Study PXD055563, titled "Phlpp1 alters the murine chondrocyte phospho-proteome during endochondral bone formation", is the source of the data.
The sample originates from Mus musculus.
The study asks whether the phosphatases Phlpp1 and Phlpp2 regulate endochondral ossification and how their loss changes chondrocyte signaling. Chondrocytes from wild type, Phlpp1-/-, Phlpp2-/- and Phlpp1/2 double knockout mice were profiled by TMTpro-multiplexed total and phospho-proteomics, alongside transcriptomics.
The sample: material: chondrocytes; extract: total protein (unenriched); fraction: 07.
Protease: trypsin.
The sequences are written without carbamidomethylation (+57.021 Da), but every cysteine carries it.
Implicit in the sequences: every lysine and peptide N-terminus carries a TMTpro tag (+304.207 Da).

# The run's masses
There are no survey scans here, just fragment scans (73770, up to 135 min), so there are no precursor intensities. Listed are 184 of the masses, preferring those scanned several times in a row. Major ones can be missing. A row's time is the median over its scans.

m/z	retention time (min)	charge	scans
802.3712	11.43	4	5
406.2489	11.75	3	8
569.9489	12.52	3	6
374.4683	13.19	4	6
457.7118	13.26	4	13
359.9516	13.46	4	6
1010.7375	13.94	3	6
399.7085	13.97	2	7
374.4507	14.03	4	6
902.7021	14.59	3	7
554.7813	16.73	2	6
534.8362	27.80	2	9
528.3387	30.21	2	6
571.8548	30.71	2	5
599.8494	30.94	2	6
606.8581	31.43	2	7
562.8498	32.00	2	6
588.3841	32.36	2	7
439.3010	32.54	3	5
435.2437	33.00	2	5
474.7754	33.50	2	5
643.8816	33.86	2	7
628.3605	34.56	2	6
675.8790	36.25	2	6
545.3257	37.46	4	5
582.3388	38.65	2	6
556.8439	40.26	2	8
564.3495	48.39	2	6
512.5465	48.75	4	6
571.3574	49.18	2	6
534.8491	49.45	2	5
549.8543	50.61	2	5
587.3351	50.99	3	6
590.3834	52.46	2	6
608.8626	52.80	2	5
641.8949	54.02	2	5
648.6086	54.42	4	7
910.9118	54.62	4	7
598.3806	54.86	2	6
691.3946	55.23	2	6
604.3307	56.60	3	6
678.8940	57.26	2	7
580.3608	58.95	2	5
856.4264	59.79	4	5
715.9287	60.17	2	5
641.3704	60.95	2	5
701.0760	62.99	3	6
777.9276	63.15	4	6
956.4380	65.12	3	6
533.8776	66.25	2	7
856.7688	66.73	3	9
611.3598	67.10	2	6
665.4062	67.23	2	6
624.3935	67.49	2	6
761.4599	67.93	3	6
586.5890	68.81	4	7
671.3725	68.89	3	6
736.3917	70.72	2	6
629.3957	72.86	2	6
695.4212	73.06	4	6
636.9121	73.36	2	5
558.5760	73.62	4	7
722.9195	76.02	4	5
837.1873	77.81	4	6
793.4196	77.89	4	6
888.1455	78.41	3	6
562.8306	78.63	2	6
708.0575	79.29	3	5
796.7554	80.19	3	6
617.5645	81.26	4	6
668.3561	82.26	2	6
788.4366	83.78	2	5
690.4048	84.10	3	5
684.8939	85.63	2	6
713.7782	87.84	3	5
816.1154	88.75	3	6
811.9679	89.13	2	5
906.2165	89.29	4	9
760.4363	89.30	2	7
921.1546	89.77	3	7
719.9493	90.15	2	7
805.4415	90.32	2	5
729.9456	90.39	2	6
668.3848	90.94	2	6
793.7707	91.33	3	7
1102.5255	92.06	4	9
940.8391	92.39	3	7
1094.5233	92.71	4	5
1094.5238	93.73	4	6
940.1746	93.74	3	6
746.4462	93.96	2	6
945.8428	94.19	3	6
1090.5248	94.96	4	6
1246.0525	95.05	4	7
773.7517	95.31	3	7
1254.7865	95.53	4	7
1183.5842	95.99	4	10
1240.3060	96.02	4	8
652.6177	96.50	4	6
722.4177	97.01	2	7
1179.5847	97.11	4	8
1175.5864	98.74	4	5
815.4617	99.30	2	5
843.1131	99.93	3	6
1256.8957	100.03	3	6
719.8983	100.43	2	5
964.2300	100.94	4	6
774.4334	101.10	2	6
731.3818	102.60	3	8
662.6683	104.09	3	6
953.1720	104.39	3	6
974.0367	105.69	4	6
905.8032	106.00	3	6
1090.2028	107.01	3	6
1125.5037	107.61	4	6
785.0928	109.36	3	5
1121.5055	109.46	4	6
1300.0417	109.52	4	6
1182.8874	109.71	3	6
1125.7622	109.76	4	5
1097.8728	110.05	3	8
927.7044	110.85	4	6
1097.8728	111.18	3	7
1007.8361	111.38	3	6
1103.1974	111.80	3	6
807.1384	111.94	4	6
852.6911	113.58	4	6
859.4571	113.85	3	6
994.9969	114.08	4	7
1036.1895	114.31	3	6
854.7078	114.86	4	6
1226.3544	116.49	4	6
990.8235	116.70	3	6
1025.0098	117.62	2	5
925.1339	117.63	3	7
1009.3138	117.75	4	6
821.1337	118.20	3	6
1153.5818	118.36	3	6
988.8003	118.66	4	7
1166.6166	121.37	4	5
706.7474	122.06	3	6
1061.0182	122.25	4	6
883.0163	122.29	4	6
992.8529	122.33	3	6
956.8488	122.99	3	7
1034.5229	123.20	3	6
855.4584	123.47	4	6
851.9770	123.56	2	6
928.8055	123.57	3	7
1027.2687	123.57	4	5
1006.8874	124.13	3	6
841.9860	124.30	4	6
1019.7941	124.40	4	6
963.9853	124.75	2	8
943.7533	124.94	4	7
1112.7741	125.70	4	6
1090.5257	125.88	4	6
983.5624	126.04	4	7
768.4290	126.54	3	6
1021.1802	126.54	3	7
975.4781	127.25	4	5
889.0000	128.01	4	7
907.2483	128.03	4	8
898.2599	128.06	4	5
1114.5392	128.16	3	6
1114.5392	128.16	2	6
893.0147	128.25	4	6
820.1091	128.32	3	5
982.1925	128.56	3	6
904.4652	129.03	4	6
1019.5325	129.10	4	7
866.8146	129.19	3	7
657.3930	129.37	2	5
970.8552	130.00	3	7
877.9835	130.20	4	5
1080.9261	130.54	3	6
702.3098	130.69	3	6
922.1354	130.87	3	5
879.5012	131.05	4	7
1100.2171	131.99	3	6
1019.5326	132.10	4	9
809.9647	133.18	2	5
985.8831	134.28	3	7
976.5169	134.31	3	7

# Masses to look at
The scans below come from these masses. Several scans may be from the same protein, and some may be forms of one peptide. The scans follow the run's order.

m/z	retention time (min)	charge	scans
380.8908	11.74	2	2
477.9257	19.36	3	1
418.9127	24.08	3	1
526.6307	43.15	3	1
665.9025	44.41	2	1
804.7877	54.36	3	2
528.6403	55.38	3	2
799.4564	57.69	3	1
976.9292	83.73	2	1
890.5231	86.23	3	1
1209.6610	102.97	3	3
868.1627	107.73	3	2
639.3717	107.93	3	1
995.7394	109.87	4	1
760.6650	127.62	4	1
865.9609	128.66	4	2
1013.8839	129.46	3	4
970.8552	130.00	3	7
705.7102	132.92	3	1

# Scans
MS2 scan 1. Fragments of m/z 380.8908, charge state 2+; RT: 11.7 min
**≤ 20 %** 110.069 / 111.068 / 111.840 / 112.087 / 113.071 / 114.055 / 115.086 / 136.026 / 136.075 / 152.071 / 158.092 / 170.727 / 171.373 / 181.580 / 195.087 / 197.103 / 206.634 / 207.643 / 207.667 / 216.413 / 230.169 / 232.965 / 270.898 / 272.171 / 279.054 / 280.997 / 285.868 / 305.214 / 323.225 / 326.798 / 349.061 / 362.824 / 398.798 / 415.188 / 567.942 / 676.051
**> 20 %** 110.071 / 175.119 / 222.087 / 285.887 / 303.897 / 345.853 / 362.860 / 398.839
Candidates: no confident match

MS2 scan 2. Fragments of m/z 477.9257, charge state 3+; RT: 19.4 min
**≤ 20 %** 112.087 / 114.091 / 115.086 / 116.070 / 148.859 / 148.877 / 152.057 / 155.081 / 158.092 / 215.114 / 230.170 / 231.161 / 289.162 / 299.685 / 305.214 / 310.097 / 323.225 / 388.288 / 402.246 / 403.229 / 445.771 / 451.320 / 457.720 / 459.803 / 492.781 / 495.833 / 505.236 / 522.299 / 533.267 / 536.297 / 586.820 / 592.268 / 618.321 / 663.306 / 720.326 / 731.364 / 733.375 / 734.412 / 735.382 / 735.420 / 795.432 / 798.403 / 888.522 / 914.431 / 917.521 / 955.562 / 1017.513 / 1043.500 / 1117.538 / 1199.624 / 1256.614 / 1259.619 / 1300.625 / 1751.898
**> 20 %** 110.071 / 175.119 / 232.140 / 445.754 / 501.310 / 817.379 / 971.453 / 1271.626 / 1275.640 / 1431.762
Candidates:
* RGPPGASGSEGR (confidence 0.99)
From: Collagen alpha-1(XI) chain (Col11a1, Q61245)
What each peak is: 112.087 -> imm. R-NH3, 158.092 -> y1-NH3, 175.119 -> y1, 215.114 -> y2-NH3, 231.161 -> b1 2+, 232.140 -> y2, 299.685 -> b3-NH3 2+, 305.214 -> intact tag, 457.720 -> y10 2+, 492.781 -> b8 2+, 501.310 -> b2-NH3, 505.236 -> y5, 536.297 -> b9 2+, 592.268 -> y6, 663.306 -> y7, 720.326 -> y8, 817.379 -> y9, 914.431 -> y10, 971.453 -> y11, 1431.762 -> parent

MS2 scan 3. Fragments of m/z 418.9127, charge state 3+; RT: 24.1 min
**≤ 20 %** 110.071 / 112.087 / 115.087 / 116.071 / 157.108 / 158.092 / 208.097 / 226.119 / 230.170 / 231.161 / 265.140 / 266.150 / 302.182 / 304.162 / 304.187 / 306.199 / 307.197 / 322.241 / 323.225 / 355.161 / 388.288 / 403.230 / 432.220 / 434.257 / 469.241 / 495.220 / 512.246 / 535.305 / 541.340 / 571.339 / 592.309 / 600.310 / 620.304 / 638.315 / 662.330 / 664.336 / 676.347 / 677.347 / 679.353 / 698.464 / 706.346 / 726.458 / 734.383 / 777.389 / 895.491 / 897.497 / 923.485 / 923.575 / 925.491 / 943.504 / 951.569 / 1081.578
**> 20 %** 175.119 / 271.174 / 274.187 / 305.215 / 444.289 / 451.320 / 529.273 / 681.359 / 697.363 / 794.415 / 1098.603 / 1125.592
Candidates:
* RPPAPQER (confidence 0.99)
From: Coiled-coil and C2 domain-containing protein 1B (Cc2d1b, Q8BRN9)
What each peak is: 112.087 -> imm. R-NH3, 157.108 -> y1-H2O, 158.092 -> y1-NH3, 175.119 -> y1, 226.119 -> int. PQ, 231.161 -> b1 2+, 265.140 -> y4 2+, 266.150 -> int. PPA, 271.174 -> b2-NH3 2+, 304.162 -> y2, 305.215 -> intact tag, 355.161 -> int. PQE, 432.220 -> y3, 512.246 -> y4-NH3, 529.273 -> y4, 541.340 -> b2-NH3, 600.310 -> y5, 620.304 -> int. PPAPQE, 679.353 -> y6-H2O, 697.363 -> y6, 698.464 -> a4, 726.458 -> b4, 777.389 -> y7-NH3, 794.415 -> y7, 923.575 -> a6, 951.569 -> b6

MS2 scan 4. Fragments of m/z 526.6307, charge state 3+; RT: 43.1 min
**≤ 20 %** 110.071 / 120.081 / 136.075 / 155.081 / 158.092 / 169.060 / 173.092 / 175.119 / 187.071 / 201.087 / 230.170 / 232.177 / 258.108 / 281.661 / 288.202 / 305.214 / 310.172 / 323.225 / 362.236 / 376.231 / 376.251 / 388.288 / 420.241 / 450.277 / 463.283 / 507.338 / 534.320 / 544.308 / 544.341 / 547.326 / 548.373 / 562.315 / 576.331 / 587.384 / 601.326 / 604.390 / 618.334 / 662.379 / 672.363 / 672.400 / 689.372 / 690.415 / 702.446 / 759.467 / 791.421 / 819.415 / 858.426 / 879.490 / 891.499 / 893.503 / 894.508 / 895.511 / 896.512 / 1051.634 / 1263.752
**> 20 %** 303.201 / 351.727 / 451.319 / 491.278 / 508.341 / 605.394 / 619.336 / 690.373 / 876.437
Candidates:
* GEAGAEGPPGK (confidence 0.99)
From: Collagen alpha-1(XI) chain (Col11a1, Q61245)
What each peak is: 155.081 -> int. GP, 169.060 -> int. EG-H2O, 173.092 -> int. EA-CO, 187.071 -> int. EG, 201.087 -> int. EA, 258.108 -> int. EAG, 303.201 -> y3 2+, 305.214 -> intact tag, 351.727 -> y4 2+, 362.236 -> b1, 451.319 -> y1, 463.283 -> a2, 491.278 -> b2, 508.341 -> y2, 534.320 -> a3, 544.308 -> y9 2+, 562.315 -> b3, 587.384 -> y3-H2O, 601.326 -> b4-H2O, 605.394 -> y3, 619.336 -> b4, 662.379 -> a5, 672.363 -> b5-H2O, 690.373 -> b5, 702.446 -> y4, 759.467 -> y5, 791.421 -> a6, 819.415 -> b6, 858.426 -> b7-H2O, 876.437 -> b7

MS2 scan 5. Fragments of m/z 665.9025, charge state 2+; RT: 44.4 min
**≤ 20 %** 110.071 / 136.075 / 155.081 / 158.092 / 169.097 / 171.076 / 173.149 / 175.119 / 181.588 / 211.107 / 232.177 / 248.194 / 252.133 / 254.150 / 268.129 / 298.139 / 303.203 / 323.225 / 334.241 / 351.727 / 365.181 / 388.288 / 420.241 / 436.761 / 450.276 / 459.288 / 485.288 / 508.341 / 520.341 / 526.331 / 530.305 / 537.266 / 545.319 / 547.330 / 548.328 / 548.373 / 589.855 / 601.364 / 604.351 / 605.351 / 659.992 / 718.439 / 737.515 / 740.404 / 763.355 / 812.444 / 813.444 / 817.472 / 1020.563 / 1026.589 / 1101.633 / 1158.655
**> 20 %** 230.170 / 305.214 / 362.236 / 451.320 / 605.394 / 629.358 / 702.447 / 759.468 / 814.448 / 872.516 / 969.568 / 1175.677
Candidates:
* GPP(ox)GPPGK (confidence 0.90)
From: Collagen alpha-1(XI) chain (Col11a1, Q61245) (or a close relative)
What each peak is: 252.133 -> int. GPP, 268.129 -> int. PP(ox)G, 305.214 -> intact tag, 334.241 -> a1, 351.727 -> y4 2+, 362.236 -> b1, 365.181 -> int. PP(ox)GP, 436.761 -> y6 2+, 451.320 -> y1, 459.288 -> b2, 485.288 -> y7 2+, 508.341 -> y2, 601.364 -> a4, 605.394 -> y3, 629.358 -> b4, 702.447 -> y4, 759.468 -> y5, 872.516 -> y6, 969.568 -> y7

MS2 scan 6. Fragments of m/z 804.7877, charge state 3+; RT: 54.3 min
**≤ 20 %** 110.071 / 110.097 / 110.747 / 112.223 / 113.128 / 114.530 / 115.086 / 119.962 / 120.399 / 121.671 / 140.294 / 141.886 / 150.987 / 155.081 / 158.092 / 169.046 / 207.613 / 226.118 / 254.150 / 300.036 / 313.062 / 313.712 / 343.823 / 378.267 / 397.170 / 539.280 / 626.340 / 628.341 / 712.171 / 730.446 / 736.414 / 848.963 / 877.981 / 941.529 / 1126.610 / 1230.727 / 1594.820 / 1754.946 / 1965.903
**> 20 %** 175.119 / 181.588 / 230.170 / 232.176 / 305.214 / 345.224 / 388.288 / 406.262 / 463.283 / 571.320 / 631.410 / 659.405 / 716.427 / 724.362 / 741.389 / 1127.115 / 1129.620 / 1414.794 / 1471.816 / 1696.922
Candidates:
* TGPVGPQGPSGKP(ox)GPEGLR (confidence 0.90)
From: Collagen alpha-1(XI) chain (Col11a1, Q61245)
What each peak is: 155.081 -> int. GP, 158.092 -> y1-NH3, 175.119 -> y1, 226.118 -> int. PQ, 254.150 -> int. GPV, 305.214 -> intact tag, 345.224 -> y3, 378.267 -> a1, 397.170 -> int. P(ox)GPE, 406.262 -> b1, 463.283 -> b2, 571.320 -> y5, 628.341 -> y6, 631.410 -> a4, 659.405 -> b4, 716.427 -> b5, 724.362 -> y7-NH3, 736.414 -> y12 2+, 741.389 -> y7, 848.963 -> y14 2+, 941.529 -> b7, 1414.794 -> y11, 1471.816 -> y12, 1696.922 -> y14

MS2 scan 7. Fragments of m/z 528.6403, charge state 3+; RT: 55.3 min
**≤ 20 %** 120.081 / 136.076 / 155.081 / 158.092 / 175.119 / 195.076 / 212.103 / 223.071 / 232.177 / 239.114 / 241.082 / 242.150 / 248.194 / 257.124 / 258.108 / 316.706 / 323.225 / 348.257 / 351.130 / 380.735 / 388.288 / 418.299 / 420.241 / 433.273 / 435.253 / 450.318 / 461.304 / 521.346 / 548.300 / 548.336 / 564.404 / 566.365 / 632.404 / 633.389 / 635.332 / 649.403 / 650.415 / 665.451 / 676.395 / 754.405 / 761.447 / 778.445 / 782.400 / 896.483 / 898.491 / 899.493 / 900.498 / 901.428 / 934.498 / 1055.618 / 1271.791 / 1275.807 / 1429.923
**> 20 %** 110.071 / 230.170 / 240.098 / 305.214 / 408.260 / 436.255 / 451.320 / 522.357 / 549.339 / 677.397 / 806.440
Candidates:
* MLQEQQAK (confidence 0.99)
From: Coiled-coil and C2 domain-containing protein 1B (Cc2d1b, Q8BRN9)
What each peak is: 240.098 -> int. QE-H2O, 242.150 -> int. LQ, 257.124 -> int. QQ, 258.108 -> int. QE, 305.214 -> intact tag, 408.260 -> a1, 436.255 -> b1, 451.320 -> y1, 521.346 -> a2, 522.357 -> y2, 549.339 -> b2, 632.404 -> y3-H2O, 633.389 -> y3-NH3, 649.403 -> a3, 650.415 -> y3, 677.397 -> b3, 761.447 -> y4-NH3, 778.445 -> a4, 806.440 -> b4, 934.498 -> b5

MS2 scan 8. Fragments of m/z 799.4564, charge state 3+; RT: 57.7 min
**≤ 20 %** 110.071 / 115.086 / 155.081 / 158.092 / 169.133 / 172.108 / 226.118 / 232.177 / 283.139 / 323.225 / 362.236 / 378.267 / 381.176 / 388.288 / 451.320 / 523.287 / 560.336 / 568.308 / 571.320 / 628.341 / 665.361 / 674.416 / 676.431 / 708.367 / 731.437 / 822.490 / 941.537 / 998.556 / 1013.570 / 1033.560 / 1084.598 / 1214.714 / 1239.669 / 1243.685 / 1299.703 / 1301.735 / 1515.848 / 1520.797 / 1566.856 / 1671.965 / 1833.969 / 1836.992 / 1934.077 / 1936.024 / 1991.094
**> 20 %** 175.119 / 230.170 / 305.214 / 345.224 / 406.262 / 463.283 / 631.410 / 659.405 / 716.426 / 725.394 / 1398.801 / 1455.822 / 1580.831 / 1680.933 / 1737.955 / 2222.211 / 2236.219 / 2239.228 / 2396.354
Relative to scan 6, this peptide measures about 15.99 Da lighter. Recurring here: scan 6's b2, b4, b5, b7, y1, y3, y5 and y6. Shifted by that mass: scan 6's y7 to 725.394, y11 to 1398.801, y12 to 1455.822, y14 to 1680.933.
Candidates:
* TGPVGPQGPSGKPGPEGLR (confidence 0.99)
From: Collagen alpha-1(XI) chain (Col11a1, Q61245)
What each peak is: 155.081 -> int. GP, 158.092 -> y1-NH3, 175.119 -> y1, 226.118 -> int. PQ, 283.139 -> int. GPQ, 305.214 -> intact tag, 345.224 -> y3, 378.267 -> a1, 381.176 -> int. PGPE, 406.262 -> b1, 463.283 -> b2, 560.336 -> b3, 571.320 -> y5, 628.341 -> y6, 631.410 -> a4, 659.405 -> b4, 674.416 -> int. PSGK, 708.367 -> y7-NH3, 716.426 -> b5, 725.394 -> y7, 941.537 -> b7, 998.556 -> b8, 1214.714 -> y9, 1239.669 -> b11, 1398.801 -> y11, 1455.822 -> y12, 1566.856 -> y13-NH3, 1671.965 -> b12, 1680.933 -> y14, 1737.955 -> y15, 1934.077 -> y17, 1991.094 -> y18, 2396.354 -> parent

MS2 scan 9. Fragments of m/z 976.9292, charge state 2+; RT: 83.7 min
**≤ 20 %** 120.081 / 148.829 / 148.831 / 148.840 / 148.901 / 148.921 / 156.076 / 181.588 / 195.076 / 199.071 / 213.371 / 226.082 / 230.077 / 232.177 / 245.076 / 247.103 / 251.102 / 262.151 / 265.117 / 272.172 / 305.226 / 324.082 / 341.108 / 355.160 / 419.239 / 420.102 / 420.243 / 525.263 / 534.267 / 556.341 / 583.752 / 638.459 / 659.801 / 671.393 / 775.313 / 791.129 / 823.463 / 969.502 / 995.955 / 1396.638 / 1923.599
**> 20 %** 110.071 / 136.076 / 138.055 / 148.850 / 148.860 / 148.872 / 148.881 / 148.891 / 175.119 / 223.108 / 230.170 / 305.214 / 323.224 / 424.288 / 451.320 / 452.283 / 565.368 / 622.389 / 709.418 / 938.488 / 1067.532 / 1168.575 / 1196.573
Candidates:
* FLGSNDEEMSYENN (confidence 0.99)
From: Collagen alpha-1(XI) chain (Col11a1, Q61245)
What each peak is: 120.081 -> imm. F, 136.076 -> imm. Y, 230.077 -> y2-NH3, 247.103 -> y2, 305.214 -> intact tag, 424.288 -> a1, 452.283 -> b1, 565.368 -> b2, 622.389 -> b3, 709.418 -> b4, 823.463 -> b5, 938.488 -> b6, 1067.532 -> b7, 1168.575 -> a8, 1196.573 -> b8, 1396.638 -> b10-H2O

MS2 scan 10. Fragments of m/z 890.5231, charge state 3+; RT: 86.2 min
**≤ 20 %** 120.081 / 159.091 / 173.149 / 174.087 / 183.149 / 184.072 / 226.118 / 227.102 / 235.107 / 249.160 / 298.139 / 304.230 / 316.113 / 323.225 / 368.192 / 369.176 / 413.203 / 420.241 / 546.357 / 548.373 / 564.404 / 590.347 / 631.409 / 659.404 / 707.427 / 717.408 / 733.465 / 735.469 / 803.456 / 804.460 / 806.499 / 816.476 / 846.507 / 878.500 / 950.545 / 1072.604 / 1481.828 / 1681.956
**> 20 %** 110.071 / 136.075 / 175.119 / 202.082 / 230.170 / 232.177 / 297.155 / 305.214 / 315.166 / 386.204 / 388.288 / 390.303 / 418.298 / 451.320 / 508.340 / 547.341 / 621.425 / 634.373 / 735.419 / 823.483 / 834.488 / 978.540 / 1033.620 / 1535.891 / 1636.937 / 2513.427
Candidates:
* LESTVGSPEKPLSDLGK (confidence 0.99)
From: Histone acetyltransferase KAT8 (Kat8, Q9D1P2)
What each peak is: 227.102 -> int. PE, 305.214 -> intact tag, 390.303 -> a1, 413.203 -> int. PLSD, 418.298 -> b1, 451.320 -> y1, 508.340 -> y2, 547.341 -> b2, 621.425 -> y3, 634.373 -> b3, 659.404 -> int. PEK, 707.427 -> a4, 717.408 -> b4-H2O, 733.465 -> y8 2+, 735.419 -> b4, 816.476 -> b5-H2O, 823.483 -> y5, 834.488 -> b5, 846.507 -> y10 2+, 950.545 -> a7, 978.540 -> b7, 1033.620 -> y7, 1072.604 -> b15-H2O 2+, 1636.937 -> b10

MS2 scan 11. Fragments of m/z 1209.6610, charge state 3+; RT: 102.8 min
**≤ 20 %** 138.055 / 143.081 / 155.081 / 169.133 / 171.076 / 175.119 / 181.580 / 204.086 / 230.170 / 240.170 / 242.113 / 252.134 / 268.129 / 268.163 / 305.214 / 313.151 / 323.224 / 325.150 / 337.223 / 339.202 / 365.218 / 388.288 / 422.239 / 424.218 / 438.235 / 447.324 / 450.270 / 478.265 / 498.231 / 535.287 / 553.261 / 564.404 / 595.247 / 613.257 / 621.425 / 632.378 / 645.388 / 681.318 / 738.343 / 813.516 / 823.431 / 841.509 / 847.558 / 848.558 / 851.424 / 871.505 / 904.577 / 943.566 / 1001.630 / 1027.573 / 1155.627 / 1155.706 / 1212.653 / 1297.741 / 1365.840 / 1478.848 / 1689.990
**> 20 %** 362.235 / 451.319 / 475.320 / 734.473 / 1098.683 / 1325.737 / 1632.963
Candidates:
* GIP(ox)GPVGEQGLP(ox)GAAGQDGPP(ox)GPLGPPGLP(ox)GLK (confidence 0.70)
From: Collagen alpha-1(XI) chain (Col11a1, Q61245), if the peptide is right
What each peak is: 143.081 -> int. AA, 155.081 -> int. GP, 171.076 -> int. P(ox)G, 242.113 -> int. P(ox)GA, 252.134 -> int. GPP, 268.129 -> int. P(ox)GP, 268.163 -> int. GPL, 305.214 -> intact tag, 313.151 -> int. P(ox)GAA, 325.150 -> int. GPP(ox)G, 362.235 -> b1, 365.218 -> int. PLGP, 424.218 -> int. P(ox)GPVG, 438.235 -> int. P(ox)GPLG, 447.324 -> a2, 451.319 -> y1, 475.320 -> b2, 478.265 -> int. PP(ox)GPL, 498.231 -> int. P(ox)GAAGQ, 535.287 -> int. PP(ox)GPLG, 553.261 -> int. P(ox)GPVGE, 564.404 -> y2, 621.425 -> y3, 645.388 -> b4, 734.473 -> y4, 813.516 -> a6, 841.509 -> b6, 847.558 -> y5, 904.577 -> y6, 1001.630 -> y7, 1027.573 -> b8, 1098.683 -> y8, 1155.627 -> b9, 1155.706 -> y9, 1212.653 -> b10, 1297.741 -> a11, 1325.737 -> b11, 1365.840 -> y11, 1632.963 -> y14, 1689.990 -> y15

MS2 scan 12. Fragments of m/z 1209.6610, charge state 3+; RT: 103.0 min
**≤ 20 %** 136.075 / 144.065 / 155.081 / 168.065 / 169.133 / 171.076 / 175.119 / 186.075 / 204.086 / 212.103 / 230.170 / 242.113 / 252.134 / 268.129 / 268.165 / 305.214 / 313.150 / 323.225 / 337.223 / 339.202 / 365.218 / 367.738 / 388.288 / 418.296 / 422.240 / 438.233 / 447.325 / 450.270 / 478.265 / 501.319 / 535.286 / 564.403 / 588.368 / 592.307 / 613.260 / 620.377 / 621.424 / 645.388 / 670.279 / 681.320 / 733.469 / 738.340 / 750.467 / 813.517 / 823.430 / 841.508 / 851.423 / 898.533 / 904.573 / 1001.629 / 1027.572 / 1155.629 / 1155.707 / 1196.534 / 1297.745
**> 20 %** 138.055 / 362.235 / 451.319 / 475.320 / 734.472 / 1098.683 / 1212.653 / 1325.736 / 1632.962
Candidates:
* GIP(ox)GPVGEQGLP(ox)GAAGQDGPP(ox)GPLGPPGLP(ox)GLK (confidence 0.60)
From: Collagen alpha-1(XI) chain (Col11a1, Q61245), if the peptide is right
What each peak is: 155.081 -> int. GP, 171.076 -> int. P(ox)G, 242.113 -> int. P(ox)GA, 252.134 -> int. GPP, 268.129 -> int. P(ox)GP, 268.165 -> int. GPL, 305.214 -> intact tag, 313.150 -> int. P(ox)GAA, 362.235 -> b1, 365.218 -> int. PLGP, 367.738 -> y4 2+, 438.233 -> int. P(ox)GPLG, 447.325 -> a2, 451.319 -> y1, 475.320 -> b2, 478.265 -> int. PP(ox)GPL, 501.319 -> y7 2+, 535.286 -> int. PP(ox)GPLG, 564.403 -> y2, 588.368 -> b3, 621.424 -> y3, 645.388 -> b4, 734.472 -> y4, 813.517 -> a6, 841.508 -> b6, 898.533 -> b7, 904.573 -> y6, 1001.629 -> y7, 1027.572 -> b8, 1098.683 -> y8, 1155.629 -> b9, 1155.707 -> y9, 1212.653 -> b10, 1297.745 -> a11, 1325.736 -> b11, 1632.962 -> y14

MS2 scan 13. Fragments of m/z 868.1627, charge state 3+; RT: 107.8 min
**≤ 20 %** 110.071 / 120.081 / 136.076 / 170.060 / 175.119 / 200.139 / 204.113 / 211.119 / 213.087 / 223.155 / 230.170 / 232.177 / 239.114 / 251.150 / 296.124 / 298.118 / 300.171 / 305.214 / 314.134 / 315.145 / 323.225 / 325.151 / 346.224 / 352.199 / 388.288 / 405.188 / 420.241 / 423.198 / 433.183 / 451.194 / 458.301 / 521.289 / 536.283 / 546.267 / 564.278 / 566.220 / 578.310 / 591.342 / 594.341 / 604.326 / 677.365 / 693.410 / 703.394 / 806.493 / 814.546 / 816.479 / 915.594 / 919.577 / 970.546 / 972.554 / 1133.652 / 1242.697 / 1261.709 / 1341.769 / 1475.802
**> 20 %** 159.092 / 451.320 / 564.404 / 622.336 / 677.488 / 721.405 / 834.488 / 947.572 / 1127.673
Candidates:
* DTTVIIWQVDPDTHLLK (confidence 0.99)
From: WD repeat-containing protein 26 (Wdr26, Q8C6G8)
What each peak is: 110.071 -> imm. H, 159.092 -> imm. W, 211.119 -> int. TH-CO, 213.087 -> int. DP, 223.155 -> int. HL-CO, 239.114 -> int. TH, 251.150 -> int. HL, 296.124 -> int. PDT-H2O, 300.171 -> int. IW, 305.214 -> intact tag, 314.134 -> int. PDT, 315.145 -> int. WQ, 352.199 -> int. THL, 420.241 -> b1, 451.194 -> int. PDTH, 451.320 -> y1, 458.301 -> y5 2+, 521.289 -> b2, 564.278 -> int. PDTHL, 564.404 -> y2, 594.341 -> a3, 604.326 -> b3-H2O, 622.336 -> b3, 677.365 -> int. PDTHLL, 677.488 -> y3, 693.410 -> a4, 703.394 -> b4-H2O, 721.405 -> b4, 806.493 -> a5, 814.546 -> y4, 816.479 -> b5-H2O, 834.488 -> b5, 915.594 -> y5, 919.577 -> a6, 947.572 -> b6, 1127.673 -> y7, 1133.652 -> b7, 1242.697 -> y8, 1261.709 -> b8, 1341.769 -> y9, 1475.802 -> b10

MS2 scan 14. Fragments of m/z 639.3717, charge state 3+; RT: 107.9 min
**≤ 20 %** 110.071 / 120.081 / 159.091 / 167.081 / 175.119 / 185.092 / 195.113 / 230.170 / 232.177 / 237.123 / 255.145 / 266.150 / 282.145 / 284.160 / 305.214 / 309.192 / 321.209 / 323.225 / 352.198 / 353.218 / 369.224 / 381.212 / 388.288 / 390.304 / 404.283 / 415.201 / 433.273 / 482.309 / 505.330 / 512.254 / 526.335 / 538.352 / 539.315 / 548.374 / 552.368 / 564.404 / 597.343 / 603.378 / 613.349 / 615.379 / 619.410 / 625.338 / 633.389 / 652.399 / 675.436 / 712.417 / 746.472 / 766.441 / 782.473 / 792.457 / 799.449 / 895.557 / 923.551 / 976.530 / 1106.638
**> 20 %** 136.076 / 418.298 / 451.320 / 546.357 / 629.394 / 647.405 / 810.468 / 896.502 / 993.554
Candidates:
* LQTYLPPSVMLPPR (confidence 0.99)
From: WD repeat-containing protein 26 (Wdr26, Q8C6G8)
What each peak is: 136.076 -> imm. Y, 167.081 -> int. PS-H2O, 175.119 -> y1, 185.092 -> int. PS, 195.113 -> int. PP, 255.145 -> y2-NH3, 266.150 -> int. PSV-H2O, 282.145 -> int. PPS, 284.160 -> int. PSV, 305.214 -> intact tag, 352.198 -> y3-NH3, 369.224 -> y3, 381.212 -> int. PPSV, 390.304 -> a1, 415.201 -> int. PSVM, 418.298 -> b1, 482.309 -> y4, 512.254 -> int. PPSVM, 546.357 -> b2, 613.349 -> y5, 619.410 -> a3, 625.338 -> int. PPSVML, 629.394 -> b3-H2O, 647.405 -> b3, 712.417 -> y6, 782.473 -> a4, 792.457 -> b4-H2O, 799.449 -> y7, 810.468 -> b4, 895.557 -> a5, 896.502 -> y8, 923.551 -> b5, 976.530 -> y9-NH3, 993.554 -> y9, 1106.638 -> y10

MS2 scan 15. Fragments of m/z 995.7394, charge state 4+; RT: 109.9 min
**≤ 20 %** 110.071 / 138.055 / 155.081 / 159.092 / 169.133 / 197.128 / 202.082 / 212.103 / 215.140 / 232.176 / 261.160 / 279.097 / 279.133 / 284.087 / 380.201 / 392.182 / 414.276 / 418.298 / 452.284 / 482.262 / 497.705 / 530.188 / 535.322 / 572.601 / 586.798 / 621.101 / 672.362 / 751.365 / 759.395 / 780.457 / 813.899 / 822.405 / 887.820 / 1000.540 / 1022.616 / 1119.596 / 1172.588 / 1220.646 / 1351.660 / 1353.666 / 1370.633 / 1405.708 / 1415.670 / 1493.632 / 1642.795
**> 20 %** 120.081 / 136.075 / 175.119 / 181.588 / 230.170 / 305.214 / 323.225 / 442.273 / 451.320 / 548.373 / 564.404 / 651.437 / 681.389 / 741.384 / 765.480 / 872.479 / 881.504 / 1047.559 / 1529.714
Candidates:
* HTESIQGDAGDNILDYSDGM(ox)EEIFGSLNSLK (confidence 0.90)
From: Collagen alpha-1(XI) chain (Col11a1, Q61245)
What each peak is: 110.071 -> imm. H, 120.081 -> imm. F, 136.075 -> imm. Y, 202.082 -> int. NS, 261.160 -> int. IF, 279.097 -> int. DY, 305.214 -> intact tag, 380.201 -> b4 2+, 392.182 -> int. LDY, 414.276 -> a1, 442.273 -> b1, 451.320 -> y1, 564.404 -> y2, 586.798 -> b8 2+, 651.437 -> y3, 672.362 -> b3, 741.384 -> b4-H2O, 759.395 -> b4, 765.480 -> y4, 872.479 -> b5, 1000.540 -> b6, 1022.616 -> y7, 1172.588 -> b8, 1415.670 -> b11, 1529.714 -> b12, 1642.795 -> b13

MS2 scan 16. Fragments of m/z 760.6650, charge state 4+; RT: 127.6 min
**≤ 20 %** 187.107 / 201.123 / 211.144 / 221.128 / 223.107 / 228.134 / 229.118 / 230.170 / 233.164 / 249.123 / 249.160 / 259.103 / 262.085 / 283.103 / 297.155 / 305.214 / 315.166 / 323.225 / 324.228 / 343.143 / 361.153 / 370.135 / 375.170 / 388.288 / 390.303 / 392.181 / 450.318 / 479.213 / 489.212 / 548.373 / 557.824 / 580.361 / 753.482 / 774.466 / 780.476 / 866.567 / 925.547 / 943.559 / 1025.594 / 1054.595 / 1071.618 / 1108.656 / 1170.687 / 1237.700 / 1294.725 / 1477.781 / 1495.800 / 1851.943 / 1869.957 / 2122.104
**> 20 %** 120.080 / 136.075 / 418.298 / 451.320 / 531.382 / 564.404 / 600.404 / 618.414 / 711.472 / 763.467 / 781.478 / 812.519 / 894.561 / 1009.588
Candidates:
* LLSYLDVEGNSINM(ox)VQMTFLK (confidence 0.99)
From: Collagen alpha-1(XI) chain (Col11a1, Q61245)
What each peak is: 120.080 -> imm. F, 136.075 -> imm. Y, 201.123 -> int. LS, 221.128 -> int. TF-CO, 228.134 -> int. IN, 229.118 -> int. LD, 249.123 -> int. TF, 259.103 -> int. GNS, 262.085 -> int. NM(ox), 297.155 -> int. NSI-H2O, 305.214 -> intact tag, 315.166 -> int. NSI, 361.153 -> int. NM(ox)V, 375.170 -> int. INM(ox), 390.303 -> a1, 392.181 -> int. YLD, 418.298 -> b1, 451.320 -> y1, 479.213 -> int. SYLD, 489.212 -> int. NM(ox)VQ, 531.382 -> b2, 564.404 -> y2, 600.404 -> b3-H2O, 618.414 -> b3, 711.472 -> y3, 753.482 -> a4, 763.467 -> b4-H2O, 781.478 -> b4, 812.519 -> y4, 866.567 -> a5, 894.561 -> b5, 925.547 -> y5-H2O, 943.559 -> y5, 1009.588 -> b6, 1054.595 -> y6-NH3, 1071.618 -> y6, 1108.656 -> b7, 1170.687 -> y7, 1237.700 -> b8, 1294.725 -> b9, 1477.781 -> b11-H2O, 1495.800 -> b11, 1851.943 -> b14-H2O, 1869.957 -> b14

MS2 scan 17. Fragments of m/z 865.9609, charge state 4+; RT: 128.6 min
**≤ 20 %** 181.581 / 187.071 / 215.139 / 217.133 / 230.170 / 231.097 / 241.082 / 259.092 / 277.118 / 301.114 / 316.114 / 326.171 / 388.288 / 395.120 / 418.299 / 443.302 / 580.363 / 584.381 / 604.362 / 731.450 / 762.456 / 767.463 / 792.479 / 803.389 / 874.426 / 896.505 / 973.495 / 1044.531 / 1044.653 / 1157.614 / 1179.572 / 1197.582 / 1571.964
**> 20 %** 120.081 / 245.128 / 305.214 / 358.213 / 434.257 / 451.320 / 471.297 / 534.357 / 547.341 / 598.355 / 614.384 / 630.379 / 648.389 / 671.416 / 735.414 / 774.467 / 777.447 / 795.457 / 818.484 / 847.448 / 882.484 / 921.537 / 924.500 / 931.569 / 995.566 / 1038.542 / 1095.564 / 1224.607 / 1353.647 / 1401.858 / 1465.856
Candidates:
* EITFENGEELTEEGLPFLILFHM(ox)K (confidence 0.99)
From: Endoplasmic reticulum resident protein 44 (Erp44, Q9D1Q6)
What each peak is: 120.081 -> imm. F, 187.071 -> int. GE, 215.139 -> int. IT, 217.133 -> int. PF-CO, 231.097 -> int. TE, 241.082 -> int. EE-H2O, 245.128 -> int. PF, 259.092 -> int. EE, 277.118 -> int. FE, 301.114 -> int. ENG, 305.214 -> intact tag, 316.114 -> int. GEE, 358.213 -> int. LPF, 434.257 -> b1, 451.320 -> y1, 471.297 -> int. LPFL, 534.357 -> y2-CH4SO, 547.341 -> b2, 584.381 -> int. PFLIL, 598.355 -> y2, 630.379 -> b3-H2O, 648.389 -> b3, 671.416 -> y3-CH4SO, 731.450 -> int. PFLILF, 735.414 -> y3, 767.463 -> a4, 777.447 -> b4-H2O, 795.457 -> b4, 818.484 -> y11 2+, 882.484 -> y4, 896.505 -> a5, 924.500 -> b5, 931.569 -> y5-CH4SO, 995.566 -> y5, 1038.542 -> b6, 1044.653 -> y6-CH4SO, 1095.564 -> b7, 1224.607 -> b8, 1353.647 -> b9, 1401.858 -> y9-CH4SO, 1465.856 -> y9, 1571.964 -> y11-CH4SO

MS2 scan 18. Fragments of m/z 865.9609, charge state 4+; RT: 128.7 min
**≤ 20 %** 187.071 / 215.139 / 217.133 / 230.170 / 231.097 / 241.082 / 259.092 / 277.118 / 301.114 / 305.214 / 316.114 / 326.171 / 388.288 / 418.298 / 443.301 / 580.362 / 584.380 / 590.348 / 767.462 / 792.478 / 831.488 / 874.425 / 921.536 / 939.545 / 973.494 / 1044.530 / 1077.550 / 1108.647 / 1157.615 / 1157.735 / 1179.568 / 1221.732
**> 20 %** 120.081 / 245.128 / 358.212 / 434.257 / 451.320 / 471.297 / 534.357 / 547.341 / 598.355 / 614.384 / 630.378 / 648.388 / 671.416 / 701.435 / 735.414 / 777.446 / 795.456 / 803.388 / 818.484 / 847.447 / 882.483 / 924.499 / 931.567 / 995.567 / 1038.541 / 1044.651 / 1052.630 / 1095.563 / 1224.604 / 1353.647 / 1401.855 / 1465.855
The same precursor as scan 17 and at about the same time. The peaks in common include scan 17's b9, y1, y2, y3, y4, y5, y9 and y11 2+.
Candidates:
* EITFENGEELTEEGLPFLILFHM(ox)K (confidence 0.99)
From: Endoplasmic reticulum resident protein 44 (Erp44, Q9D1Q6)
What each peak is: 120.081 -> imm. F, 187.071 -> int. GE, 215.139 -> int. IT, 217.133 -> int. PF-CO, 231.097 -> int. TE, 241.082 -> int. EE-H2O, 245.128 -> int. PF, 259.092 -> int. EE, 277.118 -> int. FE, 301.114 -> int. ENG, 305.214 -> intact tag, 316.114 -> int. GEE, 358.212 -> int. LPF, 434.257 -> b1, 451.320 -> y1, 471.297 -> int. LPFL, 534.357 -> y2-CH4SO, 547.341 -> b2, 584.380 -> int. PFLIL, 598.355 -> y2, 630.378 -> b3-H2O, 648.388 -> b3, 671.416 -> y3-CH4SO, 735.414 -> y3, 767.462 -> a4, 777.446 -> b4-H2O, 795.456 -> b4, 818.484 -> y11 2+, 882.483 -> y4, 924.499 -> b5, 931.567 -> y5-CH4SO, 995.567 -> y5, 1038.541 -> b6, 1044.651 -> y6-CH4SO, 1077.550 -> b7-H2O, 1095.563 -> b7, 1108.647 -> y6, 1157.735 -> y7-CH4SO, 1221.732 -> y7, 1224.604 -> b8, 1353.647 -> b9, 1401.855 -> y9-CH4SO, 1465.855 -> y9

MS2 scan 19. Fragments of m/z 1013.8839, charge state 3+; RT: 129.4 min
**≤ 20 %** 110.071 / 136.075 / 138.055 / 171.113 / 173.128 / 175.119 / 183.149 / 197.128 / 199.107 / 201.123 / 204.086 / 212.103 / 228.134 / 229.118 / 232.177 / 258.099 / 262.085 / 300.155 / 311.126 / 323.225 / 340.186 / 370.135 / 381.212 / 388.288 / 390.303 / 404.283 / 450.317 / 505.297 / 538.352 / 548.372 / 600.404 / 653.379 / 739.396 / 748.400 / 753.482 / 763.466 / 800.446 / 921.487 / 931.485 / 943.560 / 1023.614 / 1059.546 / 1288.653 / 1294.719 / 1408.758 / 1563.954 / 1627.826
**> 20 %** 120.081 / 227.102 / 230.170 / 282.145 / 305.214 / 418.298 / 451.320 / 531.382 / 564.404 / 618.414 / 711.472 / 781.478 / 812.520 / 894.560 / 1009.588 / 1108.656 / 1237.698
Same neutral mass as scan 16, in a different charge state, but 2 min later. The peaks in common include that scan's b7, b8, b9, y1, y2, y3, y4 and y5.
Candidates:
* LLSYLDVEGNSINM(ox)VQMTFLK (confidence 0.95)
From: Collagen alpha-1(XI) chain (Col11a1, Q61245)
What each peak is: 120.081 -> imm. F, 136.075 -> imm. Y, 173.128 -> int. LS-CO, 201.123 -> int. LS, 228.134 -> int. IN, 229.118 -> int. LD, 262.085 -> int. NM(ox), 305.214 -> intact tag, 390.303 -> a1, 418.298 -> b1, 451.320 -> y1, 531.382 -> b2, 564.404 -> y2, 600.404 -> b3-H2O, 618.414 -> b3, 711.472 -> y3, 753.482 -> a4, 763.466 -> b4-H2O, 781.478 -> b4, 812.520 -> y4, 894.560 -> b5, 943.560 -> y5, 1009.588 -> b6, 1108.656 -> b7, 1237.698 -> b8, 1294.719 -> b9, 1408.758 -> b10

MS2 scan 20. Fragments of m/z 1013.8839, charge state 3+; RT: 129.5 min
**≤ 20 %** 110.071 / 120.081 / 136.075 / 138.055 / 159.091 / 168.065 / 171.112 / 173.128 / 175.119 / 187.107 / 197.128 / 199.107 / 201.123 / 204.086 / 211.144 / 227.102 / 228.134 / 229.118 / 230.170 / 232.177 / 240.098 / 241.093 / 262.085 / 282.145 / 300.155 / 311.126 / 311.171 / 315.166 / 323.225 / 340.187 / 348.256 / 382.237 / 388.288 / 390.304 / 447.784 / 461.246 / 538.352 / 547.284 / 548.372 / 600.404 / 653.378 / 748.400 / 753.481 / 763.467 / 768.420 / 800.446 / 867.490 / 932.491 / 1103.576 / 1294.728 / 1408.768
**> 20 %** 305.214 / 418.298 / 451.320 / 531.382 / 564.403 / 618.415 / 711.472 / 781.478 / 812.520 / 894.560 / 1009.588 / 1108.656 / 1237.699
The same precursor as scan 19 and at about the same time. The peaks in common include that scan's b7, b8, b9, b10, y1, y2, y3 and y4.
Candidates:
* LLSYLDVEGNSINM(ox)VQMTFLK (confidence 0.60)
* LLSYLDVEGNSINMVQM(ox)TFLK (confidence 0.40)
From: Collagen alpha-1(XI) chain (Col11a1, Q61245)
What each peak is for the first candidate: 120.081 -> imm. F, 136.075 -> imm. Y, 173.128 -> int. LS-CO, 201.123 -> int. LS, 228.134 -> int. IN, 229.118 -> int. LD, 262.085 -> int. NM(ox), 305.214 -> intact tag, 315.166 -> int. NSI, 390.304 -> a1, 418.298 -> b1, 451.320 -> y1, 531.382 -> b2, 564.403 -> y2, 600.404 -> b3-H2O, 618.415 -> b3, 711.472 -> y3, 753.481 -> a4, 763.467 -> b4-H2O, 781.478 -> b4, 812.520 -> y4, 894.560 -> b5, 1009.588 -> b6, 1108.656 -> b7, 1237.699 -> b8, 1294.728 -> b9, 1408.768 -> b10

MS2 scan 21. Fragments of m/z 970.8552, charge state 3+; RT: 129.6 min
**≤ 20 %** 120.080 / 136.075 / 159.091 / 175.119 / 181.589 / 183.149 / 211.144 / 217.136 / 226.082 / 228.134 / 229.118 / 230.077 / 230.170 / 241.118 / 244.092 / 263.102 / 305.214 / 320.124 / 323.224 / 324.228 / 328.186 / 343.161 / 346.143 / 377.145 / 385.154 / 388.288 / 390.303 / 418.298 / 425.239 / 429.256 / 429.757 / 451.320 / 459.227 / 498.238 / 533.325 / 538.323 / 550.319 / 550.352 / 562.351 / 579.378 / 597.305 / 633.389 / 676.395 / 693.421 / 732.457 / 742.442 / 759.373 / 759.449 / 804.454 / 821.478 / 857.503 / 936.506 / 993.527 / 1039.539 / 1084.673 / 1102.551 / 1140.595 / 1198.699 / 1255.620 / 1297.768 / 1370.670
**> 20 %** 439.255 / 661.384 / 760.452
Candidates:
* IDQVPIIDVMINDFGDQNQK (confidence 0.99)
From: Collagen alpha-1(XI) chain (Col11a1, Q61245)
What each peak is: 120.080 -> imm. F, 183.149 -> int. PI-CO, 211.144 -> int. PI, 228.134 -> int. QV, 229.118 -> int. ID, 230.077 -> int. ND, 244.092 -> int. DQ, 263.102 -> int. DF, 305.214 -> intact tag, 320.124 -> int. DFG, 324.228 -> int. PII, 328.186 -> int. IDV, 343.161 -> int. DQV, 346.143 -> int. DVM, 377.145 -> int. NDF, 390.303 -> a1, 418.298 -> b1, 439.255 -> int. PIID, 451.320 -> y1, 459.227 -> int. IDVM, 533.325 -> b2, 538.323 -> int. PIIDV, 562.351 -> y2-NH3, 579.378 -> y2, 633.389 -> a3, 661.384 -> b3, 676.395 -> y3-NH3, 693.421 -> y3, 732.457 -> a4, 742.442 -> b4-H2O, 760.452 -> b4, 804.454 -> y4-NH3, 821.478 -> y4, 857.503 -> b5, 936.506 -> y5, 993.527 -> y6, 1140.595 -> y7, 1198.699 -> b8, 1255.620 -> y8, 1297.768 -> b9

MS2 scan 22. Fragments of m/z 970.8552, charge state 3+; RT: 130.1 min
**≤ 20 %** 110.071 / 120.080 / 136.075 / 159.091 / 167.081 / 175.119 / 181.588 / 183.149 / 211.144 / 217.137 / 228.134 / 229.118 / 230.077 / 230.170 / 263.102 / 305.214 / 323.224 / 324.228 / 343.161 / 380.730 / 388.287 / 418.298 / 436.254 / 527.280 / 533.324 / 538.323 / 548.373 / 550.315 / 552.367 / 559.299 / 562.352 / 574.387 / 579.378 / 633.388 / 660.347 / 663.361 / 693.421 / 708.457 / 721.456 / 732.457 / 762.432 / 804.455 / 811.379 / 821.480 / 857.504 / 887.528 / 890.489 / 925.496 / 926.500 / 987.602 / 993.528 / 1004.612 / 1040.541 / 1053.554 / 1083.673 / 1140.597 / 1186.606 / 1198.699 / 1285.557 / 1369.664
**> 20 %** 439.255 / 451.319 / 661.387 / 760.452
Same precursor as scan 21. Shared peaks include that scan's b5, b8, y1, y2, y3, y4, y6 and y7.
Candidates:
* IDQVPIIDVMINDFGDQNQK (confidence 0.99)
From: Collagen alpha-1(XI) chain (Col11a1, Q61245)
What each peak is: 120.080 -> imm. F, 183.149 -> int. PI-CO, 211.144 -> int. PI, 228.134 -> int. QV, 229.118 -> int. ID, 230.077 -> int. ND, 263.102 -> int. DF, 305.214 -> intact tag, 324.228 -> int. PII, 343.161 -> int. DQV, 418.298 -> b1, 439.255 -> int. PIID, 451.319 -> y1, 533.324 -> b2, 538.323 -> int. PIIDV, 562.352 -> y2-NH3, 579.378 -> y2, 633.388 -> a3, 661.387 -> b3, 693.421 -> y3, 732.457 -> a4, 760.452 -> b4, 804.455 -> y4-NH3, 821.480 -> y4, 857.504 -> b5, 993.528 -> y6, 1083.673 -> b7, 1140.597 -> y7, 1198.699 -> b8, 1369.664 -> y9
Further peaks fit a co-eluting peptide: SGTIFDNFLITNDEAYAEEFGNETWGVTK (4+, m/z 969.98): 550.315 -> b3, 552.367 -> y2, 708.457 -> y4, 925.496 -> b6, 1186.606 -> b8

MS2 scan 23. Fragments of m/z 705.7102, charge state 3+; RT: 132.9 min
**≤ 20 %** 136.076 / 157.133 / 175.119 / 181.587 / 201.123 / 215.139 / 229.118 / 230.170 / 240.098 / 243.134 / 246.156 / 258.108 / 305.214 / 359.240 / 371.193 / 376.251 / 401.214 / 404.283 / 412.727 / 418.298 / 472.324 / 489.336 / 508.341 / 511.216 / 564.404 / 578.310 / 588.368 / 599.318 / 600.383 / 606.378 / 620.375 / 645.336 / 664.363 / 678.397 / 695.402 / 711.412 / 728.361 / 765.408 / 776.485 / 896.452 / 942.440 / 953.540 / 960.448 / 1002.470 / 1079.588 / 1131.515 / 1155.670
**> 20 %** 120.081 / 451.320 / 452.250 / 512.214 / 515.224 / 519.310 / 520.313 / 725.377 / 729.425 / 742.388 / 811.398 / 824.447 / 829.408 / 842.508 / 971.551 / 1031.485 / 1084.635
Candidates:
* M(ox)FETMAIEIEQLLAR (confidence 0.99)
From: Golgi SNAP receptor complex member 1 (Gosr1, O88630)
What each peak is: 120.081 -> imm. F, 175.119 -> y1, 215.139 -> int. IE-CO, 240.098 -> int. EQ-H2O, 243.134 -> int. IE, 246.156 -> y2, 258.108 -> int. EQ, 305.214 -> intact tag, 359.240 -> y3, 371.193 -> int. IEQ, 452.250 -> b1, 472.324 -> y4, 599.318 -> b2, 600.383 -> y5, 664.363 -> b3-CH4SO, 711.412 -> y6-H2O, 728.361 -> b3, 729.425 -> y6, 765.408 -> b4-CH4SO, 811.398 -> b4-H2O, 829.408 -> b4, 842.508 -> y7, 896.452 -> b5-CH4SO, 942.440 -> b5-H2O, 953.540 -> y8-H2O, 960.448 -> b5, 971.551 -> y8, 1031.485 -> b6, 1084.635 -> y9, 1155.670 -> y10

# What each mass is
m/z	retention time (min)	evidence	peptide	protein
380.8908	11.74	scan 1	no label	-
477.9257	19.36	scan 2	RGPPGASGSEGR	Col11a1
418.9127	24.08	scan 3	RPPAPQER	Cc2d1b
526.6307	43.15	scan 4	GEAGAEGPPGK	Col11a1
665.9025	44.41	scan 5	GPP(ox)GPPGK	Col11a1 (or a close relative)
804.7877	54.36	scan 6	TGPVGPQGPSGKP(ox)GPEGLR	Col11a1
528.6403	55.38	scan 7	MLQEQQAK	Cc2d1b
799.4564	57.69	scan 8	TGPVGPQGPSGKPGPEGLR	Col11a1
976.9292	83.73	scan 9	FLGSNDEEMSYENN	Col11a1
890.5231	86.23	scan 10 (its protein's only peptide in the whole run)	LESTVGSPEKPLSDLGK	Kat8 (rests on one peptide)
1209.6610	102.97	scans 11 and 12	GIP(ox)GPVGEQGLP(ox)GAAGQDGPP(ox)GPLGPPGLP(ox)GLK (uncertain)	Col11a1, if the peptide is right
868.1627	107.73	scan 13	DTTVIIWQVDPDTHLLK	Wdr26
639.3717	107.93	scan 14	LQTYLPPSVMLPPR	Wdr26
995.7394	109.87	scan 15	HTESIQGDAGDNILDYSDGM(ox)EEIFGSLNSLK	Col11a1
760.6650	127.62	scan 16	LLSYLDVEGNSINM(ox)VQMTFLK	Col11a1
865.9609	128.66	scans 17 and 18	EITFENGEELTEEGLPFLILFHM(ox)K	Erp44
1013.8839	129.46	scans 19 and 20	LLSYLDVEGNSINM(ox)VQMTFLK	Col11a1
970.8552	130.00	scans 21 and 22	IDQVPIIDVMINDFGDQNQK	Col11a1
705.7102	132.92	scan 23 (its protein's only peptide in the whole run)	M(ox)FETMAIEIEQLLAR	Gosr1 (rests on one peptide)

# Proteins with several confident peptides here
- Scans 2, 4, 5, 6, 8, 9, 15, 16, 19, 20, 21 and 22: 8 peptides of Collagen alpha-1(XI) chain (Col11a1, Q61245). These scans cover residues 1352-1371, 1379-1408, 1555-1585, 1678-1698, 1732-1745 and 1773-1792 of its 1804 residues. 1 of the peptides could also come from a close relative. Scans 11 and 12 may belong here too.
- Scans 3 and 7: 2 peptides of Coiled-coil and C2 domain-containing protein 1B (Cc2d1b, Q8BRN9). These scans cover residues 229-236 and 616-623 of its 848 residues.
- Scans 13 and 14: 2 peptides of WD repeat-containing protein 26 (Wdr26, Q8C6G8). These scans cover residues 266-279 and 356-372 of its 641 residues.